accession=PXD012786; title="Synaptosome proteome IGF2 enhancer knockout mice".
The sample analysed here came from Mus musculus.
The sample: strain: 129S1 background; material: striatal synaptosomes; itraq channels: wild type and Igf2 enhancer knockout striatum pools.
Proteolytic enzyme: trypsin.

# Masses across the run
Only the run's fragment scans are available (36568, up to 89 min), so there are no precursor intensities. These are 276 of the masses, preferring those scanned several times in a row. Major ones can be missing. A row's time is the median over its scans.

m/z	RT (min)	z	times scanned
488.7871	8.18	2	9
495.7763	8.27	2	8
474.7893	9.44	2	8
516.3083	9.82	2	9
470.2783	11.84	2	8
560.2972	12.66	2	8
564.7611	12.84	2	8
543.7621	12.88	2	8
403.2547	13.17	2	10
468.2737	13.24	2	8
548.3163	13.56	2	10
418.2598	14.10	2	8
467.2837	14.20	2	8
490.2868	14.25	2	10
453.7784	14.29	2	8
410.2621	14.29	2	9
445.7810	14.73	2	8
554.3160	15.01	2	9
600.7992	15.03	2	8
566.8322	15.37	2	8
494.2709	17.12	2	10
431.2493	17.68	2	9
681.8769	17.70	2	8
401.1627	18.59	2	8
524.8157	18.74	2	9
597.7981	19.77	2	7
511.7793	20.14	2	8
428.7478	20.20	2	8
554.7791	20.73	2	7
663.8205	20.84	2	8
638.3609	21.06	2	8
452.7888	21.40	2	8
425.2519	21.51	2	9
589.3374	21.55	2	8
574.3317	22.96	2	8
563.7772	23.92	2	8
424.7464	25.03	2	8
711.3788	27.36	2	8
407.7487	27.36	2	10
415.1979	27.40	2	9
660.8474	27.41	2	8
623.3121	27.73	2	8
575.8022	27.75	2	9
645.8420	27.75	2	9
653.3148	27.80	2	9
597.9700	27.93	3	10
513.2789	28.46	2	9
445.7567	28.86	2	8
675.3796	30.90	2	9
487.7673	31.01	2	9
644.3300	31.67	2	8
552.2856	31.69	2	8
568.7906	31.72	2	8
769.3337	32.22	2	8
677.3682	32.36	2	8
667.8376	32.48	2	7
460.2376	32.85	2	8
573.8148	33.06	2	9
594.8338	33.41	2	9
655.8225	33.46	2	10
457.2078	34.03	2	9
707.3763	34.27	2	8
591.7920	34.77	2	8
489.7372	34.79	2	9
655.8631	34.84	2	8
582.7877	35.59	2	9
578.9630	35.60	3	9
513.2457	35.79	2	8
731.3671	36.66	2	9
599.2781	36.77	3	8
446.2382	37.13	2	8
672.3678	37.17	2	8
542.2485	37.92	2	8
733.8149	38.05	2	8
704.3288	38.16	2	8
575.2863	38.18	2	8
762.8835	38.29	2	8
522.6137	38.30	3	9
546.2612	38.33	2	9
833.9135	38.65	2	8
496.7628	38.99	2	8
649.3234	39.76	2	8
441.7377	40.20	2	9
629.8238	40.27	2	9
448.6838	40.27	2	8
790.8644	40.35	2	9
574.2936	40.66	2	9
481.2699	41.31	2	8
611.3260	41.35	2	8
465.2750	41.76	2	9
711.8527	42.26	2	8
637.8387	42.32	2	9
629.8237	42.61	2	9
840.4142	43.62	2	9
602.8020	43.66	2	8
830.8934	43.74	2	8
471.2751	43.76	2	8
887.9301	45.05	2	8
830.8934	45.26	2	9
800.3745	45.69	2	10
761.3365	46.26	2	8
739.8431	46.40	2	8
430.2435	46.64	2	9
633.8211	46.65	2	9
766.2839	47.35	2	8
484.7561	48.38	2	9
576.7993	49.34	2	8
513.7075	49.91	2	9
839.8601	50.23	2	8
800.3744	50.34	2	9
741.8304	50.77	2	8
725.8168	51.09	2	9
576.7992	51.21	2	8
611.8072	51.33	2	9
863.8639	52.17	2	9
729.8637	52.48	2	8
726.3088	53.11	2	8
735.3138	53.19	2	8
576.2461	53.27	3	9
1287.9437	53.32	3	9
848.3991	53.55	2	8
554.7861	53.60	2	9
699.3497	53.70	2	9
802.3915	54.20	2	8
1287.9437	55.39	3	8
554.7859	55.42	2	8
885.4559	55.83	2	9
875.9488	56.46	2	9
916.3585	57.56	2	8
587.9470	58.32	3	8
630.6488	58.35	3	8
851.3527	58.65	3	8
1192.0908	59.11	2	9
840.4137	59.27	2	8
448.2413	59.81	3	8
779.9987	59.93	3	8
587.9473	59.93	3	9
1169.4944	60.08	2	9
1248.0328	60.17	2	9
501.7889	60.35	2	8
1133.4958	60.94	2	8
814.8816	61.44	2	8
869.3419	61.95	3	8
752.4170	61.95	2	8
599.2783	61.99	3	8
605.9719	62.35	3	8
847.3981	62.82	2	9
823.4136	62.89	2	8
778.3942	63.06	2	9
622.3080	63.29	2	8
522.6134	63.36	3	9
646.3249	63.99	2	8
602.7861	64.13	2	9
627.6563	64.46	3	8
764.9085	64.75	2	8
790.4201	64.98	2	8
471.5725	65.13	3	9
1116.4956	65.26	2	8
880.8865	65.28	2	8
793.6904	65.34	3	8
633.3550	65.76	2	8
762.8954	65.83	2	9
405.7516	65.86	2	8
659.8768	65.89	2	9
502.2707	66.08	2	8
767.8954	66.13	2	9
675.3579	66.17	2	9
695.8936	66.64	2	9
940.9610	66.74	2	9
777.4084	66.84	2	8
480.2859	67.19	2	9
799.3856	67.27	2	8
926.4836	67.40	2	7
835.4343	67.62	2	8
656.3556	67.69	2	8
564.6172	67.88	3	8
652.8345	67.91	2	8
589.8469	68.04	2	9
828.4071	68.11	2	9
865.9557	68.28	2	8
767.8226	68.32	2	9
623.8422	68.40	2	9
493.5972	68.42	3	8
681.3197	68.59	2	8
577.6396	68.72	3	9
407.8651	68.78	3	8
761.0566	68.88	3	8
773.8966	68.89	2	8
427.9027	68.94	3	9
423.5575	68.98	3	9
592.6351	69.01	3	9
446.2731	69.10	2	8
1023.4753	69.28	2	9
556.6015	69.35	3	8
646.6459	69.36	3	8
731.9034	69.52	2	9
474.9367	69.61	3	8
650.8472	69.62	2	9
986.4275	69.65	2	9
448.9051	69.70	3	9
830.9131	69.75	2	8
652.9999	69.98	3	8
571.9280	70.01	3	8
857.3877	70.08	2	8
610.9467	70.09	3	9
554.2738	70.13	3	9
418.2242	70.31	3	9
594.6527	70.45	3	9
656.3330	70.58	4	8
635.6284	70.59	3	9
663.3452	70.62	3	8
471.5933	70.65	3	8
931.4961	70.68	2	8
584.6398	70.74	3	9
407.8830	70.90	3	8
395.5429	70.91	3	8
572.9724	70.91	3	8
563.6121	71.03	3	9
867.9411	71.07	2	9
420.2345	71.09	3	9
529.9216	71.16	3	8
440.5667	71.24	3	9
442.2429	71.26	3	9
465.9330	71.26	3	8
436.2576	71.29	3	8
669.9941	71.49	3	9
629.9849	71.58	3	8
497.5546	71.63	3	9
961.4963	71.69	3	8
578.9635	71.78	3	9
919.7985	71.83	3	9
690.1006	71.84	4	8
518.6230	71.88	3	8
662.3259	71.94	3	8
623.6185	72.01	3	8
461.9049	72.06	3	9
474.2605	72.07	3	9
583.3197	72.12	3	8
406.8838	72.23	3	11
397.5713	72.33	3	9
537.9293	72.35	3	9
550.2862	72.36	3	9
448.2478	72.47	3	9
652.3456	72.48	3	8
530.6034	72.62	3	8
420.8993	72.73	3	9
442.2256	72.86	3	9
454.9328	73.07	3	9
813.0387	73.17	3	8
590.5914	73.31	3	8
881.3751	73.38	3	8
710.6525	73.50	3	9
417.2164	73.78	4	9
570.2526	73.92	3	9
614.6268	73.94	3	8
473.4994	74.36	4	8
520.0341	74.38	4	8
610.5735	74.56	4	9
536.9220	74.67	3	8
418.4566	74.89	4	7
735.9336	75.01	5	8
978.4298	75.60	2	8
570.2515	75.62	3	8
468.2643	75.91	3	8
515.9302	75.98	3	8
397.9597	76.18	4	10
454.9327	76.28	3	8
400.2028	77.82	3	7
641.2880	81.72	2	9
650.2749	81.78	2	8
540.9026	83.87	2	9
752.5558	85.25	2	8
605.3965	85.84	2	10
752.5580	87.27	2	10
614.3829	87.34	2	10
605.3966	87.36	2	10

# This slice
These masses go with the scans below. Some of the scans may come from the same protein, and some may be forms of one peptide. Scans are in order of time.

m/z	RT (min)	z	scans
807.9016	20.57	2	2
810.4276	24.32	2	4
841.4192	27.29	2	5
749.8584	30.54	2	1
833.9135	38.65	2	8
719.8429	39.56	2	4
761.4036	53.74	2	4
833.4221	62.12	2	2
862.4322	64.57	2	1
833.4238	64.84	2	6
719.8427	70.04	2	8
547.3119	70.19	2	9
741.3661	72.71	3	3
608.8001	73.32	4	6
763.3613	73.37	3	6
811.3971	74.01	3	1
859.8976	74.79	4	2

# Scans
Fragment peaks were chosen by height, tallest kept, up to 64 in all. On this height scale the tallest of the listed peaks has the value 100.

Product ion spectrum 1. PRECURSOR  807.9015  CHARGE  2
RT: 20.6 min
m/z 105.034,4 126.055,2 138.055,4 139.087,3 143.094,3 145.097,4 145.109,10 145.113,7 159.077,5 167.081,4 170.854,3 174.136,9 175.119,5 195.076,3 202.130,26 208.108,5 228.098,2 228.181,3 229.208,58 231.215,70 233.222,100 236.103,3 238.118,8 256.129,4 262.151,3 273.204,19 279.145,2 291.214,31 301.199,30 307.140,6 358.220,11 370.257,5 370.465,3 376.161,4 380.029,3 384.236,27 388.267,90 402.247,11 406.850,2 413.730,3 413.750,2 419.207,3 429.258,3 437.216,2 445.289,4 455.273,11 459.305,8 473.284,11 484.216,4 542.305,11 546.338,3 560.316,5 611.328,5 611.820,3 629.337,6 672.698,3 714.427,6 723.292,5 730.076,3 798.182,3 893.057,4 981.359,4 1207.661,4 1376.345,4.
Ion assignments:
291.214 y1 +K(itraq4)
388.267 y2 +P
459.305 y3 +A
546.338 y4 +S
714.427 y6 +PA
202.130 b1 +(itraq4)-G
301.199 b2 +V
402.247 b3 +T
473.284 b4 +A
560.316 b5 +S
370.257 y2-H2O
384.236 b3-H2O
455.273 b4-H2O
542.305 b5-H2O
629.337 b6-H2O
174.136 a1
273.204 a2
445.289 a4
159.077 internal AS
238.118 internal PAS-H2O
256.129 internal PAS
145.109 intact tag
Possible identities:
  (itraq4)-GVTASSSS(ph)PASAPK(itraq4) (prob. 40%)
  (itraq4)-GVTASS(ph)SSPASAPK(itraq4) (prob. 30%)
  (itraq4)-GVTASSS(ph)SPASAPK(itraq4) (prob. 25%)
The peaks do not settle the modification site.
Source protein: Neural cell adhesion molecule 1 (Ncam1, P13595)

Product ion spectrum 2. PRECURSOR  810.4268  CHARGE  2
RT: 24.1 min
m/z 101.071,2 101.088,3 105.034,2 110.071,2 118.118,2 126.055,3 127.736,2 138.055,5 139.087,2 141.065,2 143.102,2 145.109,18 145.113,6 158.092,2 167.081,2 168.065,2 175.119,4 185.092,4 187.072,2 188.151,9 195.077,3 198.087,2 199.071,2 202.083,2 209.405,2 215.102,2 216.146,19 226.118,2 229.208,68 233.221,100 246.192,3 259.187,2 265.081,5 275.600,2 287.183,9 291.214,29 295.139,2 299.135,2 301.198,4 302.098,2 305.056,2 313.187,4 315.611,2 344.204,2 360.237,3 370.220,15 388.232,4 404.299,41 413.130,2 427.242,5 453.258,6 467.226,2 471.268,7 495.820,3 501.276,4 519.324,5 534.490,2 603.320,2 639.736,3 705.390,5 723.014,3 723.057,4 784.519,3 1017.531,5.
Ion assignments:
291.214 y1 +K(itraq4)
404.299 y2 +L
519.324 y3 +D
705.390 y5 +GE
1017.531 y8 +PSQ
216.146 b1 +(itraq4)-A
287.183 b2 +A
388.232 b3 +T
603.320 b5 +TN
370.220 b3-H2O
471.268 b4-H2O
188.151 a1
259.187 a2
360.237 a3
299.135 internal NPS
302.098 internal GED
101.071 Imm-Q
145.109 intact tag
Possible identities:
  (itraq4)-AATTNPSQGEDLK(itraq4) (prob. 99%)
Source protein: Neural cell adhesion molecule 1 (Ncam1, P13595)

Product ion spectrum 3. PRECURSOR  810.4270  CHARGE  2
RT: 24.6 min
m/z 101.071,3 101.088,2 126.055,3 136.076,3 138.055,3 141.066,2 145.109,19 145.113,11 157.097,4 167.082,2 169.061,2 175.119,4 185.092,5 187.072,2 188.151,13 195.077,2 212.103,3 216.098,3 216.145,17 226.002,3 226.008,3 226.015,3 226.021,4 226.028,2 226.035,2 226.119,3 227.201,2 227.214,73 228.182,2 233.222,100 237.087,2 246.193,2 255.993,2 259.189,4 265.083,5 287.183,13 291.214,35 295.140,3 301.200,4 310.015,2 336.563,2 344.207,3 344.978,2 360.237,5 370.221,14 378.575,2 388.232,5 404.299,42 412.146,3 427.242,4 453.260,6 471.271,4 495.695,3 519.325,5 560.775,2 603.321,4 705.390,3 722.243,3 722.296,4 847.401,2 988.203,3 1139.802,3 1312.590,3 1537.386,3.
Same precursor as scan 2 and at about the same time. Shared peaks include that scan's b1, b2, b3, b5, y1, y2, y3 and y5.
Ion assignments:
291.214 y1 +K(itraq4)
404.299 y2 +L
519.325 y3 +D
705.390 y5 +GE
216.145 b1 +(itraq4)-A
287.183 b2 +A
388.232 b3 +T
603.321 b5 +TN
370.221 b3-H2O
471.271 b4-H2O
188.151 a1
259.189 a2
360.237 a3
101.071 Imm-Q
145.109 intact tag
Possible identities:
  (itraq4)-AATTNPSQGEDLK(itraq4) (prob. 99%)
Source protein: Neural cell adhesion molecule 1 (Ncam1, P13595)

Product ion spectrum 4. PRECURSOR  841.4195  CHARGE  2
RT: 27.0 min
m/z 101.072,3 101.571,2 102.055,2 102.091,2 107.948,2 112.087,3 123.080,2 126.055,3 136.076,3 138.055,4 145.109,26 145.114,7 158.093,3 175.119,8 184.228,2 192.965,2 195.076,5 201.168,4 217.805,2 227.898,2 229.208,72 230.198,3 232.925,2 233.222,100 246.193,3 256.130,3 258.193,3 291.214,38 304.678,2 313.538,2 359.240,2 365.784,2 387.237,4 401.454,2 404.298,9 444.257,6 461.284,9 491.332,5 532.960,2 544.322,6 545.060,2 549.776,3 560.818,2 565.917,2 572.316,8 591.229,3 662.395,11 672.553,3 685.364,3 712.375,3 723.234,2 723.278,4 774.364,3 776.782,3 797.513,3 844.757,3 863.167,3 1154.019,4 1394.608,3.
Ion assignments:
291.214 y1 +K(itraq4)
404.298 y2 +I
491.332 y3 +S
662.395 y5 +GN
258.193 b1 +(itraq4)-L
387.237 b2 +E
444.257 b3 +G
572.316 b4 +Q
712.375 b6-CH4SO
230.198 a1
359.240 a2
544.322 a4
101.072 Imm-Q
102.055 Imm-E
145.109 intact tag
Possible identities:
  (itraq4)-LEGQM(ox)GEDGNSIK(itraq4) (prob. 99%)
Source protein: Neural cell adhesion molecule 1 (Ncam1, P13595)

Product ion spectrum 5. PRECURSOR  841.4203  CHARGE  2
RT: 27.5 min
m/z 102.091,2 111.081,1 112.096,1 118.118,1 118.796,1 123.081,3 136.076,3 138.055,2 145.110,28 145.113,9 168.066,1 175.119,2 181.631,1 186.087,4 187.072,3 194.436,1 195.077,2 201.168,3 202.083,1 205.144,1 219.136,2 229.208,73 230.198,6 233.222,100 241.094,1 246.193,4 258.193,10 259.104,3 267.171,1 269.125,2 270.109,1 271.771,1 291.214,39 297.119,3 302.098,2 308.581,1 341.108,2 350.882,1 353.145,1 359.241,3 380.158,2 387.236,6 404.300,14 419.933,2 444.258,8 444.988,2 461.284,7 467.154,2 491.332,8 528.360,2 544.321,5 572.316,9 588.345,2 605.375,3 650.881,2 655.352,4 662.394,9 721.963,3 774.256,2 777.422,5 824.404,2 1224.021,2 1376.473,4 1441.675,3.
Same precursor as scan 4 and at about the same time. Recurring here: scan 4's b1, b2, b3, b4, y1, y2, y3 and y5.
Ion assignments:
291.214 y1 +K(itraq4)
404.300 y2 +I
491.332 y3 +S
605.375 y4 +N
662.394 y5 +G
777.422 y6 +D
258.193 b1 +(itraq4)-L
387.236 b2 +E
444.258 b3 +G
572.316 b4 +Q
588.345 y4-NH3
655.352 b5-CH4SO
230.198 a1
359.241 a2
544.321 a4
241.094 internal GNS-H2O
259.104 internal GNS
302.098 internal GED
145.110 intact tag
Possible identities:
  (itraq4)-LEGQM(ox)GEDGNSIK(itraq4) (prob. 99%)
Source protein: Neural cell adhesion molecule 1 (Ncam1, P13595)

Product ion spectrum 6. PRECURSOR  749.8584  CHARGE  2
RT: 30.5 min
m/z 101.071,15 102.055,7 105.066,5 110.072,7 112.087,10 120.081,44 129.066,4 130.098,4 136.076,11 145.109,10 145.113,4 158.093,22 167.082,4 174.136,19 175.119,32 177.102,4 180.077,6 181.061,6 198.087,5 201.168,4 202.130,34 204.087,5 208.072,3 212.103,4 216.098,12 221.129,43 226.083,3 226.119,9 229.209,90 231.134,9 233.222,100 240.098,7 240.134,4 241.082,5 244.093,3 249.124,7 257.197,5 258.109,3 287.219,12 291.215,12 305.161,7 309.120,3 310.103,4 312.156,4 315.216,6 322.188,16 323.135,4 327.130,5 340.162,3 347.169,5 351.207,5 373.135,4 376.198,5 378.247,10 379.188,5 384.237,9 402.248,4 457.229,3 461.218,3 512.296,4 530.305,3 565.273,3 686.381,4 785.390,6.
Ion assignments:
175.119 y1 +R
322.188 y2 +F
565.273 y4 +NE
202.130 b1 +(itraq4)-G
315.216 b2 +I
402.248 b3 +S
530.305 b4 +Q
158.093 y1-NH3
305.161 y2-NH3
384.237 b3-H2O
512.296 b4-H2O
174.136 a1
287.219 a2
101.071 Imm-Q
102.055 Imm-E
112.087 Imm-R-NH3
120.081 Imm-F
145.109 intact tag
Possible identities:
  (itraq4)-GISQEQM(ox)NEFR (prob. 99%)
Source protein: Alpha-actinin-1 (Actn1, Q7TPR4)

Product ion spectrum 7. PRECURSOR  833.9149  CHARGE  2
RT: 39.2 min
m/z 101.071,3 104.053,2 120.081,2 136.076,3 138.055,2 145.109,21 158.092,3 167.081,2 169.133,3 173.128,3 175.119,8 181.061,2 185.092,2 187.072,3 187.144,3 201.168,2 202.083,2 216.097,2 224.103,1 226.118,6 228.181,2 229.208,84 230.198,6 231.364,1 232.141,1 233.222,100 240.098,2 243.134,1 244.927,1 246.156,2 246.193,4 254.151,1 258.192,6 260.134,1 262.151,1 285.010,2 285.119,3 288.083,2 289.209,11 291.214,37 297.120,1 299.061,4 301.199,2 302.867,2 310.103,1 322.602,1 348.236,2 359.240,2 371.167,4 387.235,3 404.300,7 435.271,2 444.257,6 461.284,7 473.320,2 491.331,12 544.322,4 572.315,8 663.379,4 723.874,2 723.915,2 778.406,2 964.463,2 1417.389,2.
Relative to scan 4, the neutral mass is about 15.01 Da lighter. The peaks in common include scan 4's b1, b2, b3, b4, y1, y2 and y3.
Ion assignments:
291.214 y1 +K(itraq4)
404.300 y2 +I
491.331 y3 +S
663.379 y5 +GN(deam)
778.406 y6 +D
964.463 y8 +GE
258.192 b1 +(itraq4)-L
387.235 b2 +E
444.257 b3 +G
572.315 b4 +Q
473.320 y3-H2O
230.198 a1
359.240 a2
544.322 a4
288.083 internal DGN(deam)
101.071 Imm-Q
104.053 Imm-M
145.109 intact tag
Possible identities:
  (itraq4)-LEGQMGEDGN(deam)SIK(itraq4) (prob. 98%)
Source protein: Neural cell adhesion molecule 1 (Ncam1, P13595)

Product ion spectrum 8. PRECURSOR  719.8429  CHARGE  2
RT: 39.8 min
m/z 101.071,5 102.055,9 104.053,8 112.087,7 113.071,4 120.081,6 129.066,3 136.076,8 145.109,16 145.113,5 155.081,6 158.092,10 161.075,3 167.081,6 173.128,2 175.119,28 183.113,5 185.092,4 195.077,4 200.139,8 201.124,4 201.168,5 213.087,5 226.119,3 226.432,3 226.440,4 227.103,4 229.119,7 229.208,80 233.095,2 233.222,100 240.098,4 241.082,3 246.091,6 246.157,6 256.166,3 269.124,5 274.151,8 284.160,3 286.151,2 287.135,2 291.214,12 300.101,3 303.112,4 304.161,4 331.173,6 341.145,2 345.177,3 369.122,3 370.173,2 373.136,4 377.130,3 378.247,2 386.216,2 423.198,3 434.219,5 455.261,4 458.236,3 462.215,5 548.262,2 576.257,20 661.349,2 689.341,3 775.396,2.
Ion assignments:
175.119 y1 +R
304.161 y2 +E
274.151 b1 +(itraq4)-E
331.173 b2 +G
462.215 b3 +M
576.257 b4 +N
689.341 b5 +I
158.092 y1-NH3
286.151 y2-H2O
287.135 y2-NH3
458.236 y4-CH4SO
246.157 a1
434.219 a3
548.262 a4
661.349 a5
303.112 internal GMN
102.055 Imm-E
104.053 Imm-M
112.087 Imm-R-NH3
145.109 intact tag
Possible identities:
  (itraq4)-EGMNIVEAM(ox)ER (prob. 99%)
Source protein: Peptidyl-prolyl cis-trans isomerase A (Ppia, P17742)

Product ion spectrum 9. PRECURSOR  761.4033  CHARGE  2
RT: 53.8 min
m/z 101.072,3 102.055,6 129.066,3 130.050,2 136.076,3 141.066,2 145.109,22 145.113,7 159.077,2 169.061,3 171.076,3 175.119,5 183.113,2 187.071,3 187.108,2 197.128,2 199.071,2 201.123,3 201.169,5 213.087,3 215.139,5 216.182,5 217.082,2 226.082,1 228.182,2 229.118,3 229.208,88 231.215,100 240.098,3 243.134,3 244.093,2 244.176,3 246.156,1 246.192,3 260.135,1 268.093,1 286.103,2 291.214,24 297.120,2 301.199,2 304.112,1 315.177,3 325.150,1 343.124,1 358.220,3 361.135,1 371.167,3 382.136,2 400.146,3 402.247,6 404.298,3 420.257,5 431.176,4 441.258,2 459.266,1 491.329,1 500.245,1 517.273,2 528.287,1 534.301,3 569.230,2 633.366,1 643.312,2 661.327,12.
Ion assignments:
291.214 y1 +K(itraq4)
420.257 y2 +E
534.301 y3 +N
633.366 y4 +V
244.176 b1 +(itraq4)-V
301.199 b2 +G
358.220 b3 +G
459.266 b4 +T
661.327 b6 +SD
402.247 y2-H2O
517.273 y3-NH3
441.258 b4-H2O
528.287 b5-H2O
643.312 b6-H2O
216.182 a1
102.055 Imm-E
145.109 intact tag
Possible identities:
  (itraq4)-VGGTSDVEVNEK(itraq4) (prob. 99%)
Source protein: 60 kDa heat shock protein, mitochondrial (Hspd1, P63038)

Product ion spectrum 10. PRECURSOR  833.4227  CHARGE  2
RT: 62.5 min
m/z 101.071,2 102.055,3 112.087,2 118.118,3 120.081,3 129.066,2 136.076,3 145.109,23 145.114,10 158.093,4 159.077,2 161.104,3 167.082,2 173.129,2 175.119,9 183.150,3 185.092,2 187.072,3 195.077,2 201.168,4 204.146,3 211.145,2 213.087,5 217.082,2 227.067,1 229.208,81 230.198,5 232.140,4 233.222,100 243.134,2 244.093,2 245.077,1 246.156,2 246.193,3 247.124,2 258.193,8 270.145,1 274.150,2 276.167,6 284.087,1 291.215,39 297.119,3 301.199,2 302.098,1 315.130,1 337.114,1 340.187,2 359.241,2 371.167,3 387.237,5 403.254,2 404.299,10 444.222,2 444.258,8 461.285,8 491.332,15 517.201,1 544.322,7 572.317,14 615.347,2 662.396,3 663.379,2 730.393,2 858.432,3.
Relative to scan 7, the neutral mass is about 0.98 Da lighter. Recurring here: that scan's b1, b2, b3, b4, y1, y2 and y3. Shifted by that mass: scan 7's y5 to 662.396.
Ion assignments:
291.215 y1 +K(itraq4)
404.299 y2 +I
491.332 y3 +S
662.396 y5 +GN
258.193 b1 +(itraq4)-L
387.237 b2 +E
444.258 b3 +G
572.317 b4 +Q
230.198 a1
359.241 a2
544.322 a4
284.087 internal GED-H2O
297.119 internal EGQ-H2O
302.098 internal GED
315.130 internal EGQ
101.071 Imm-Q
102.055 Imm-E
145.109 intact tag
Possible identities:
  (itraq4)-LEGQMGEDGNSIK(itraq4) (prob. 99%)
Source protein: Neural cell adhesion molecule 1 (Ncam1, P13595)

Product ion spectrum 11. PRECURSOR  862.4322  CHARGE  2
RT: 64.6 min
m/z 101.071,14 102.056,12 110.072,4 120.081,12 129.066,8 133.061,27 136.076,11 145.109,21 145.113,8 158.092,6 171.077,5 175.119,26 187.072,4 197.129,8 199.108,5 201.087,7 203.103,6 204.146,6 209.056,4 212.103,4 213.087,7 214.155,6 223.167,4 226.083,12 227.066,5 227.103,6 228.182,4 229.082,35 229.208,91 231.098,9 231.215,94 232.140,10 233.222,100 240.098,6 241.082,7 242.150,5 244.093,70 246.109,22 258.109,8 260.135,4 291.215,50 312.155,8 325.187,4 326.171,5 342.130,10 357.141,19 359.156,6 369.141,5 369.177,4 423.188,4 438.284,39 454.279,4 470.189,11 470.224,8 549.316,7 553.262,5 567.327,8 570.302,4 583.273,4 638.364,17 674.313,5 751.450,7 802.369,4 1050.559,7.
Ion assignments:
175.119 y1 +R
1050.559 y8
232.140 b1 +(itraq4)-S
674.313 b5
802.369 b6 +Q
158.092 y1-NH3
204.146 a1
101.071 Imm-Q
102.056 Imm-E
136.076 Imm-Y
145.109 intact tag
Possible identities:
  (itraq4)-STPEDQILYQTER (prob. 90%)
Source protein: Malectin (Mlec, Q6ZQI3)

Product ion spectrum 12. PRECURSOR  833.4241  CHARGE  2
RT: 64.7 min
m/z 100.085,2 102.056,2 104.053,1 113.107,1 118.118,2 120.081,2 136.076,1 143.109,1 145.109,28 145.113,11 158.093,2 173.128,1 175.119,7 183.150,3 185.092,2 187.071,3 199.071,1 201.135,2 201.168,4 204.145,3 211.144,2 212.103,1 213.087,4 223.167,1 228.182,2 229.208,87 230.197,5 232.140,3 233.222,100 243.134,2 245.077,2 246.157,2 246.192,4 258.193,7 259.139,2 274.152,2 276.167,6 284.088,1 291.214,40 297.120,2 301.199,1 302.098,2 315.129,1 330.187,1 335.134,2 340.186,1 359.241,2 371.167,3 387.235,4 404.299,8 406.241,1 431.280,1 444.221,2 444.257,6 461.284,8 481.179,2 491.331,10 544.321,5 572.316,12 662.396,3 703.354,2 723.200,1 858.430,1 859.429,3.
The same precursor as scan 10, but 2 min later. The peaks in common include scan 10's b1, b2, b3, b4, y1, y2, y3 and y5.
Ion assignments:
291.214 y1 +K(itraq4)
404.299 y2 +I
491.331 y3 +S
662.396 y5 +GN
258.193 b1 +(itraq4)-L
387.235 b2 +E
444.257 b3 +G
572.316 b4 +Q
703.354 b5 +M
230.197 a1
359.241 a2
544.321 a4
284.088 internal GED-H2O
297.120 internal EGQ-H2O
302.098 internal GED
315.129 internal EGQ
102.056 Imm-E
104.053 Imm-M
145.109 intact tag
Possible identities:
  (itraq4)-LEGQMGEDGNSIK(itraq4) (prob. 99%)
Source protein: Neural cell adhesion molecule 1 (Ncam1, P13595)

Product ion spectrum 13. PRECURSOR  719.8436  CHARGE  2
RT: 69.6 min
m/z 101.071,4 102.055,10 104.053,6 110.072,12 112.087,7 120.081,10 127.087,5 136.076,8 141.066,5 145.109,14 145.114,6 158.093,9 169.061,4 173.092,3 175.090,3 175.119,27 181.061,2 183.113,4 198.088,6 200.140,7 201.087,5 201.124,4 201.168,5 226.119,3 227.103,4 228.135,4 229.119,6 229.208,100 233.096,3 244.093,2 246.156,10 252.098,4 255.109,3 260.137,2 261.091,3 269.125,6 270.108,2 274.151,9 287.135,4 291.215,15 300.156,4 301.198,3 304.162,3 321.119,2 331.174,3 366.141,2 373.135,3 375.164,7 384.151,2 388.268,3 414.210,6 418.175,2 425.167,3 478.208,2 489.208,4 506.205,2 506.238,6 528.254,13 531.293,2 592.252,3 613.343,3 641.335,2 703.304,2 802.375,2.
The same precursor as scan 8, but 30 min later. A modification may sit on another residue here, which would move the fragments between the two sites. Recurring here: that scan's b1, b2, y1 and y2.
Ion assignments:
175.119 y1 +R
304.162 y2 +E
506.238 y4 +AM
274.151 b1 +(itraq4)-E
331.174 b2 +G
478.208 b3 +M(ox)
592.252 b4 +N
158.093 y1-NH3
287.135 y2-NH3
418.175 y3-NH3
489.208 y4-NH3
414.210 b3-CH4SO
528.254 b4-CH4SO
641.335 b5-CH4SO
246.156 a1
300.156 internal VEA
102.055 Imm-E
104.053 Imm-M
112.087 Imm-R-NH3
145.109 intact tag
Possible identities:
  (itraq4)-EGM(ox)NIVEAMER (prob. 99%)
Source protein: Peptidyl-prolyl cis-trans isomerase A (Ppia, P17742)

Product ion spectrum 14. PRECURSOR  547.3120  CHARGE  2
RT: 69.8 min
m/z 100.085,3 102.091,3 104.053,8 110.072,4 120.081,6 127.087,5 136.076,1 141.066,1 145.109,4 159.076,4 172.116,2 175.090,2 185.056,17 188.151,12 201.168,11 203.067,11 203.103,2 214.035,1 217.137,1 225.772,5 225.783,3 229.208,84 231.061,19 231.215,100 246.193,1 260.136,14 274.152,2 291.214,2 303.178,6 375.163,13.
Ion assignments: nothing assigned
Possible identities: unidentified

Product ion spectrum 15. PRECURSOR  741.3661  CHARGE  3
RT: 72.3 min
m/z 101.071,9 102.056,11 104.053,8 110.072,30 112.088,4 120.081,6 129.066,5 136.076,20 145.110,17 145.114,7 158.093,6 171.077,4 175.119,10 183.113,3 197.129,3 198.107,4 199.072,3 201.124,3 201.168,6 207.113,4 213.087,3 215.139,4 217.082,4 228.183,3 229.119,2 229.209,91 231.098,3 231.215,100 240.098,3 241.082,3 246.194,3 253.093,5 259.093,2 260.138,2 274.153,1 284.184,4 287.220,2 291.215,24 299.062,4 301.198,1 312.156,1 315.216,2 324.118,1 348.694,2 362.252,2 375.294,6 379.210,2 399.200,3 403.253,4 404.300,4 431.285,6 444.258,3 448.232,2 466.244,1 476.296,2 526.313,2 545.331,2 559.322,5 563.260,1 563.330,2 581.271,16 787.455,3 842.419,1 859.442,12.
Ion assignments:
291.215 y1 +K(itraq4)
379.210 b2 +(itraq4)-AY
466.244 b3 +S
581.271 b4 +D
448.232 b3-H2O
563.260 b4-H2O
102.056 Imm-E
104.053 Imm-M
136.076 Imm-Y
145.110 intact tag
Possible identities:
  (itraq4)-AYSDMSDLTEEESGK(itraq4)K(itraq4) (prob. 90%)
Source protein: Regulator of microtubule dynamics protein 3 (Rmdn3, Q3UJU9)

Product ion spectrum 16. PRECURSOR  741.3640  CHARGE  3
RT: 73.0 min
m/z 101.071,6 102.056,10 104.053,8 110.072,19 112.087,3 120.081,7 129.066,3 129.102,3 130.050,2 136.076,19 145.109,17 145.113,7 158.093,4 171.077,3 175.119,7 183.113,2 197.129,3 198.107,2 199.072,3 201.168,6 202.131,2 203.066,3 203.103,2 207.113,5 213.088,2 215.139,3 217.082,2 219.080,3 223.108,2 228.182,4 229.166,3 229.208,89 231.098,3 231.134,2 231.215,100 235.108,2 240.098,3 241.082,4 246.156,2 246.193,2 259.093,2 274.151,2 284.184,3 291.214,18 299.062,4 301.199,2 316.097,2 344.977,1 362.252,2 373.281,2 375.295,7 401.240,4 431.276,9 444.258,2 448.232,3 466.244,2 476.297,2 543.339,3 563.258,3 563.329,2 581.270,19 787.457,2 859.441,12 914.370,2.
Same precursor as scan 15. Shared peaks include scan 15's b3, b4 and y1.
Ion assignments:
291.214 y1 +K(itraq4)
466.244 b3 +(itraq4)-AYS
581.270 b4 +D
914.370 b7 +MSD
448.232 b3-H2O
563.258 b4-H2O
102.056 Imm-E
104.053 Imm-M
136.076 Imm-Y
145.109 intact tag
Possible identities:
  (itraq4)-AYSDMSDLTEEESGK(itraq4)K(itraq4) (prob. 90%)
Source protein: Regulator of microtubule dynamics protein 3 (Rmdn3, Q3UJU9)
Another precursor seems to contribute: (itraq4)-RIEGSGDQVDTLELSGGAK(itraq4) (3+), giving y2 362.252, y4 476.297, b3 543.339, y5 563.329, b7 859.441

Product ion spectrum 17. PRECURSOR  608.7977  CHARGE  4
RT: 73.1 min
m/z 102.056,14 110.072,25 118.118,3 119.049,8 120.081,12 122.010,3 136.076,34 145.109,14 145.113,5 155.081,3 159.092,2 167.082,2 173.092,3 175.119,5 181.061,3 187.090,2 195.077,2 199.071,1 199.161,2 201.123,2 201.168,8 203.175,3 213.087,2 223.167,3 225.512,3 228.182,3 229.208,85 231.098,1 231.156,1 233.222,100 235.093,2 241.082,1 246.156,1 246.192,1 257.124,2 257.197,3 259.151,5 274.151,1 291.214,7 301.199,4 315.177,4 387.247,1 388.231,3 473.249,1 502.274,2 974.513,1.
Ion assignments:
291.214 y1 +K(itraq4)
259.151 b1 +(itraq4)-N
473.249 b3 +VD
974.513 b6 +K(itraq4)ND
387.247 y2-H2O
388.231 y2-NH3
231.156 a1
102.056 Imm-E
136.076 Imm-Y
145.109 intact tag
Possible identities:
  (itraq4)-NVDK(itraq4)NDEAEYVC(mmts)IAENK(itraq4) (prob. 90%)
Source protein: Neural cell adhesion molecule 1 (Ncam1, P13595)

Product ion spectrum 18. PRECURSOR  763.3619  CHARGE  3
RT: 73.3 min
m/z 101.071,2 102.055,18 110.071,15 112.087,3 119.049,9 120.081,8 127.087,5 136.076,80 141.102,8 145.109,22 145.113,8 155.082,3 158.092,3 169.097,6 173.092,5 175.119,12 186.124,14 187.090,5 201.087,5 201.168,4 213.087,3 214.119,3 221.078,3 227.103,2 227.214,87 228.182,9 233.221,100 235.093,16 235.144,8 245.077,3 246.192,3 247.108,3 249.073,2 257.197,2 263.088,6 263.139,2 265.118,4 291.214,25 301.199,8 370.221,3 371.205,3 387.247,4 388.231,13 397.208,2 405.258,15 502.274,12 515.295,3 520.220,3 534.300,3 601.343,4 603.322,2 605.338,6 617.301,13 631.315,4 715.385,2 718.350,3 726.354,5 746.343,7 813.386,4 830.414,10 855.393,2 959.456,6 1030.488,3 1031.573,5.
Ion assignments:
291.214 y1 +K(itraq4)
405.258 y2 +N
534.300 y3 +E
605.338 y4 +A
214.119 b2 +NV
601.343 b4 +DK(itraq4)
715.385 b5 +N
830.414 b6 +D
959.456 b7 +E
1030.488 b8 +A
387.247 y2-H2O
388.231 y2-NH3
813.386 b6-NH3
186.124 a2
502.274 internal DK(itraq4)N
617.301 internal DK(itraq4)ND
631.315 internal K(itraq4)NDE
102.055 Imm-E
136.076 Imm-Y
145.109 intact tag
Possible identities:
  NVDK(itraq4)NDEAEYVC(mmts)IAENK(itraq4) (prob. 99%)
Source protein: Neural cell adhesion molecule 1 (Ncam1, P13595)

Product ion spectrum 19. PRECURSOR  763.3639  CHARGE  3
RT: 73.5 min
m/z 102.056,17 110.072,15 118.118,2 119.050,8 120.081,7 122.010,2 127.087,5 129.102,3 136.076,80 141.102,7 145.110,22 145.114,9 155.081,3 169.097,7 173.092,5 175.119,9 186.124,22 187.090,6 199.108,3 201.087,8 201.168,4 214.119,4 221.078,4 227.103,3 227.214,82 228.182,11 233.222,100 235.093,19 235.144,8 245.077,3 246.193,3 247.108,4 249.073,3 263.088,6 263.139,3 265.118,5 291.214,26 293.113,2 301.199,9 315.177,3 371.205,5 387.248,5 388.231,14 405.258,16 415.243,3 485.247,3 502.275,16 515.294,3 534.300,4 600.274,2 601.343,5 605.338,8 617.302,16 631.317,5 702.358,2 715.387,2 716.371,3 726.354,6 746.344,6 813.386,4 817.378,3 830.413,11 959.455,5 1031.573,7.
The same precursor as scan 18 and at about the same time. Shared peaks include scan 18's b4, b5, b6, b7, y1, y2, y3 and y4.
Ion assignments:
291.214 y1 +K(itraq4)
405.258 y2 +N
534.300 y3 +E
605.338 y4 +A
214.119 b2 +NV
601.343 b4 +DK(itraq4)
715.387 b5 +N
830.413 b6 +D
959.455 b7 +E
387.248 y2-H2O
388.231 y2-NH3
813.386 b6-NH3
186.124 a2
502.275 internal DK(itraq4)N
617.302 internal DK(itraq4)ND
631.317 internal K(itraq4)NDE
102.056 Imm-E
136.076 Imm-Y
145.110 intact tag
Possible identities:
  NVDK(itraq4)NDEAEYVC(mmts)IAENK(itraq4) (prob. 99%)
Source protein: Neural cell adhesion molecule 1 (Ncam1, P13595)

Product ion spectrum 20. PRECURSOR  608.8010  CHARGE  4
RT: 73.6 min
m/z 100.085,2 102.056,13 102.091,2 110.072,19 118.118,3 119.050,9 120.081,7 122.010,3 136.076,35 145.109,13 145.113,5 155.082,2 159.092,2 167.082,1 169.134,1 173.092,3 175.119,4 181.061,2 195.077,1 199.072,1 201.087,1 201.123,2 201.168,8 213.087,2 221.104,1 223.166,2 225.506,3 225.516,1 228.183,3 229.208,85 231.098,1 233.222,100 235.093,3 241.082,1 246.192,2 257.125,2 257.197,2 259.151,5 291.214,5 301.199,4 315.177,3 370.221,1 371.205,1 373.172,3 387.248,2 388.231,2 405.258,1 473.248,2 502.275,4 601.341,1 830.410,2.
Same precursor as scan 17. Recurring here: that scan's b1, b3 and y1.
Ion assignments:
291.214 y1 +K(itraq4)
405.258 y2 +N
259.151 b1 +(itraq4)-N
473.248 b3 +VD
387.248 y2-H2O
388.231 y2-NH3
102.056 Imm-E
136.076 Imm-Y
145.109 intact tag
Possible identities:
  (itraq4)-NVDK(itraq4)NDEAEYVC(mmts)IAENK(itraq4) (prob. 90%)
Source protein: Neural cell adhesion molecule 1 (Ncam1, P13595)

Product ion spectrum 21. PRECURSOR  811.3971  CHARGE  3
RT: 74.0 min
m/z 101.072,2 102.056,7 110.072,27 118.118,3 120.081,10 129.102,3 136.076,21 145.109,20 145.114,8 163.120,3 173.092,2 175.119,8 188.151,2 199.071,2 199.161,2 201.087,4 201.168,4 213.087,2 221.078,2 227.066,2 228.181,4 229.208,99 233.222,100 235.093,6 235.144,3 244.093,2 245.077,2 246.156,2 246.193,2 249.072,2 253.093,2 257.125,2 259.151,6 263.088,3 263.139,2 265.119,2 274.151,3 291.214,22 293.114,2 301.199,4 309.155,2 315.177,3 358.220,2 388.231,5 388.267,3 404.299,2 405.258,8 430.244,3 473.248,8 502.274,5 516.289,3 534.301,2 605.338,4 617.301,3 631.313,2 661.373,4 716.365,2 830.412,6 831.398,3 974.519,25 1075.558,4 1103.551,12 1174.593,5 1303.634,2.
The same neutral mass as scan 20, in a different charge state and at about the same time. Shared peaks include that scan's b1, b3, y1 and y2.
Ion assignments:
291.214 y1 +K(itraq4)
405.258 y2 +N
534.301 y3 +E
605.338 y4 +A
259.151 b1 +(itraq4)-N
358.220 b2 +V
473.248 b3 +D
430.244 b5++ +K(itraq4)N
974.519 b6 +D
1103.551 b7 +E
1174.593 b8 +A
1303.634 b9 +E
388.231 y2-NH3
516.289 y3-H2O
1075.558 a7
502.274 internal DK(itraq4)N
617.301 internal DK(itraq4)ND
631.313 internal K(itraq4)NDE
102.056 Imm-E
136.076 Imm-Y
145.109 intact tag
Possible identities:
  (itraq4)-NVDK(itraq4)NDEAEYVC(mmts)IAENK(itraq4) (prob. 99%)
Source protein: Neural cell adhesion molecule 1 (Ncam1, P13595)

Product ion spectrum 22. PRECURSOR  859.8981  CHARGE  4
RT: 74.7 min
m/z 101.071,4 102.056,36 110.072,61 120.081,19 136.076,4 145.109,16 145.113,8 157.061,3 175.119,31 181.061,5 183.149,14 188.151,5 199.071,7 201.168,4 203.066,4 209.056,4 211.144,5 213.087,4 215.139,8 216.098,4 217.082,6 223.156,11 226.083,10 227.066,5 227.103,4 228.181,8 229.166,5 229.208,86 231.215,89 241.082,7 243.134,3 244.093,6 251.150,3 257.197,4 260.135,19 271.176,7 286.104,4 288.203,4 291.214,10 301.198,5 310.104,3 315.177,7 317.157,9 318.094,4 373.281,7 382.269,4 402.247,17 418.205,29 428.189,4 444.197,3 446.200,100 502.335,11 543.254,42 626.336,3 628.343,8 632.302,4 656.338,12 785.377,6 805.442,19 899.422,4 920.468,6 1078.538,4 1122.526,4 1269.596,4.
Ion assignments:
175.119 y1 +R
288.203 y2 +I
502.335 y4 +LT
805.442 y7 +SSE
920.468 y8 +D
1122.526 y10 +SD
1269.596 y11 +F
260.135 b1 +(itraq4)-D
317.157 b2 +G
446.200 b3 +E
543.254 b4 +P
656.338 b5 +I
785.377 b6 +E
899.422 b7 +N
271.176 y2-NH3
428.189 b3-H2O
418.205 a3
628.343 a5
183.149 internal PI-CO
199.071 internal SE-H2O
203.066 internal SD
211.144 internal PI
215.139 internal LT
216.098 internal EN-CO
217.082 internal SE
223.156 internal HI-CO
226.083 internal EN-H2O
227.103 internal EP
243.134 internal IE
244.093 internal EN
251.150 internal HI
318.094 internal SDD
402.247 internal EK(itraq4)
632.302 internal DDEK(itraq4)
102.056 Imm-E
110.072 Imm-H
120.081 Imm-F
145.109 intact tag
Possible identities:
  (itraq4)-DGEPIENEEEDDEK(itraq4)HIFSDDSSELTIR (prob. 99%)
Source protein: Neural cell adhesion molecule 1 (Ncam1, P13595)

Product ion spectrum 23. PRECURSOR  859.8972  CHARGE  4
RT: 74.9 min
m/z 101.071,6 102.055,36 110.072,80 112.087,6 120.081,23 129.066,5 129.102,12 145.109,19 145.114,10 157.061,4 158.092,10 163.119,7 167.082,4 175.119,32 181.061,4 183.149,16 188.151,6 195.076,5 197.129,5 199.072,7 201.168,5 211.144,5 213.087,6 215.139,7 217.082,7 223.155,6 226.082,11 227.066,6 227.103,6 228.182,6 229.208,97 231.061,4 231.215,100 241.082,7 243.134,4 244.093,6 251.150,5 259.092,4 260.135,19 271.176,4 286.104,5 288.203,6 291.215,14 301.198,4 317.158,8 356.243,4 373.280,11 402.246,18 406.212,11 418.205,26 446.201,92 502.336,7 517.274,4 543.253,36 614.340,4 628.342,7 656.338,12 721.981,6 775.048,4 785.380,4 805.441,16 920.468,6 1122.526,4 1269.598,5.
Same precursor as scan 22 and at about the same time. The peaks in common include scan 22's b6, y1, y2, y4, y7, y8, y10 and y11.
Ion assignments:
175.119 y1 +R
288.203 y2 +I
502.336 y4 +LT
805.441 y7 +SSE
920.468 y8 +D
1122.526 y10 +SD
1269.598 y11 +F
260.135 b1 +(itraq4)-D
317.158 b2 +G
446.201 b3 +E
543.253 b4 +P
656.338 b5 +I
785.380 b6 +E
158.092 y1-NH3
271.176 y2-NH3
418.205 a3
628.342 a5
183.149 internal PI-CO
197.129 internal LT-H2O
199.072 internal SE-H2O
211.144 internal PI
215.139 internal LT
217.082 internal SE
223.155 internal HI-CO
226.082 internal EN-H2O
227.103 internal EP
231.061 internal DD
241.082 internal EE-H2O
243.134 internal IE
244.093 internal EN
251.150 internal HI
259.092 internal EE
402.246 internal EK(itraq4)
517.274 internal DEK(itraq4)
102.055 Imm-E
110.072 Imm-H
112.087 Imm-R-NH3
120.081 Imm-F
145.109 intact tag
Possible identities:
  (itraq4)-DGEPIENEEEDDEK(itraq4)HIFSDDSSELTIR (prob. 99%)
Source protein: Neural cell adhesion molecule 1 (Ncam1, P13595)

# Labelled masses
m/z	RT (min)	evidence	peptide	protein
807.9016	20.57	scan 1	(itraq4)-GVTASSSS(ph)PASAPK(itraq4) (site uncertain)	Ncam1
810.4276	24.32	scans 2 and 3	(itraq4)-AATTNPSQGEDLK(itraq4)	Ncam1
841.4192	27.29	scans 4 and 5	(itraq4)-LEGQM(ox)GEDGNSIK(itraq4)	Ncam1
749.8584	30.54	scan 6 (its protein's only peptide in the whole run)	(itraq4)-GISQEQM(ox)NEFR	Actn1 (rests on one peptide)
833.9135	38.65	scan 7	(itraq4)-LEGQMGEDGN(deam)SIK(itraq4)	Ncam1
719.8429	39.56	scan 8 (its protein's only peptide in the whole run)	(itraq4)-EGMNIVEAM(ox)ER	Ppia (rests on one peptide)
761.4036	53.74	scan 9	(itraq4)-VGGTSDVEVNEK(itraq4)	Hspd1
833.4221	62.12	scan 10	(itraq4)-LEGQMGEDGNSIK(itraq4)	Ncam1
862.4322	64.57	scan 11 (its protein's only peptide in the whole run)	(itraq4)-STPEDQILYQTER	Mlec (rests on one peptide)
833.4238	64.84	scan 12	(itraq4)-LEGQMGEDGNSIK(itraq4)	Ncam1
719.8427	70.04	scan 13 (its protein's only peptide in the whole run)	(itraq4)-EGM(ox)NIVEAMER	Ppia (rests on one peptide)
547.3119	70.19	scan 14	unassigned	-
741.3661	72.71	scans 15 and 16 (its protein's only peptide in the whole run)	(itraq4)-AYSDMSDLTEEESGK(itraq4)K(itraq4)	Rmdn3 (rests on one peptide)
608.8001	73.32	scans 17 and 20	(itraq4)-NVDK(itraq4)NDEAEYVC(mmts)IAENK(itraq4)	Ncam1
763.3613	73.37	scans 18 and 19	NVDK(itraq4)NDEAEYVC(mmts)IAENK(itraq4)	Ncam1
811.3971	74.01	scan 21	(itraq4)-NVDK(itraq4)NDEAEYVC(mmts)IAENK(itraq4)	Ncam1
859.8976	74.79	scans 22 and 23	(itraq4)-DGEPIENEEEDDEK(itraq4)HIFSDDSSELTIR	Ncam1

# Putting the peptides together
- Scans 1, 2, 3, 4, 5, 7, 10, 12, 17, 18, 19, 20, 21, 22 and 23: 5 peptides of Neural cell adhesion molecule 1 (Ncam1, P13595). These scans cover residues 250-293, 607-619, 880-893 and 1010-1022 of its 1115 residues.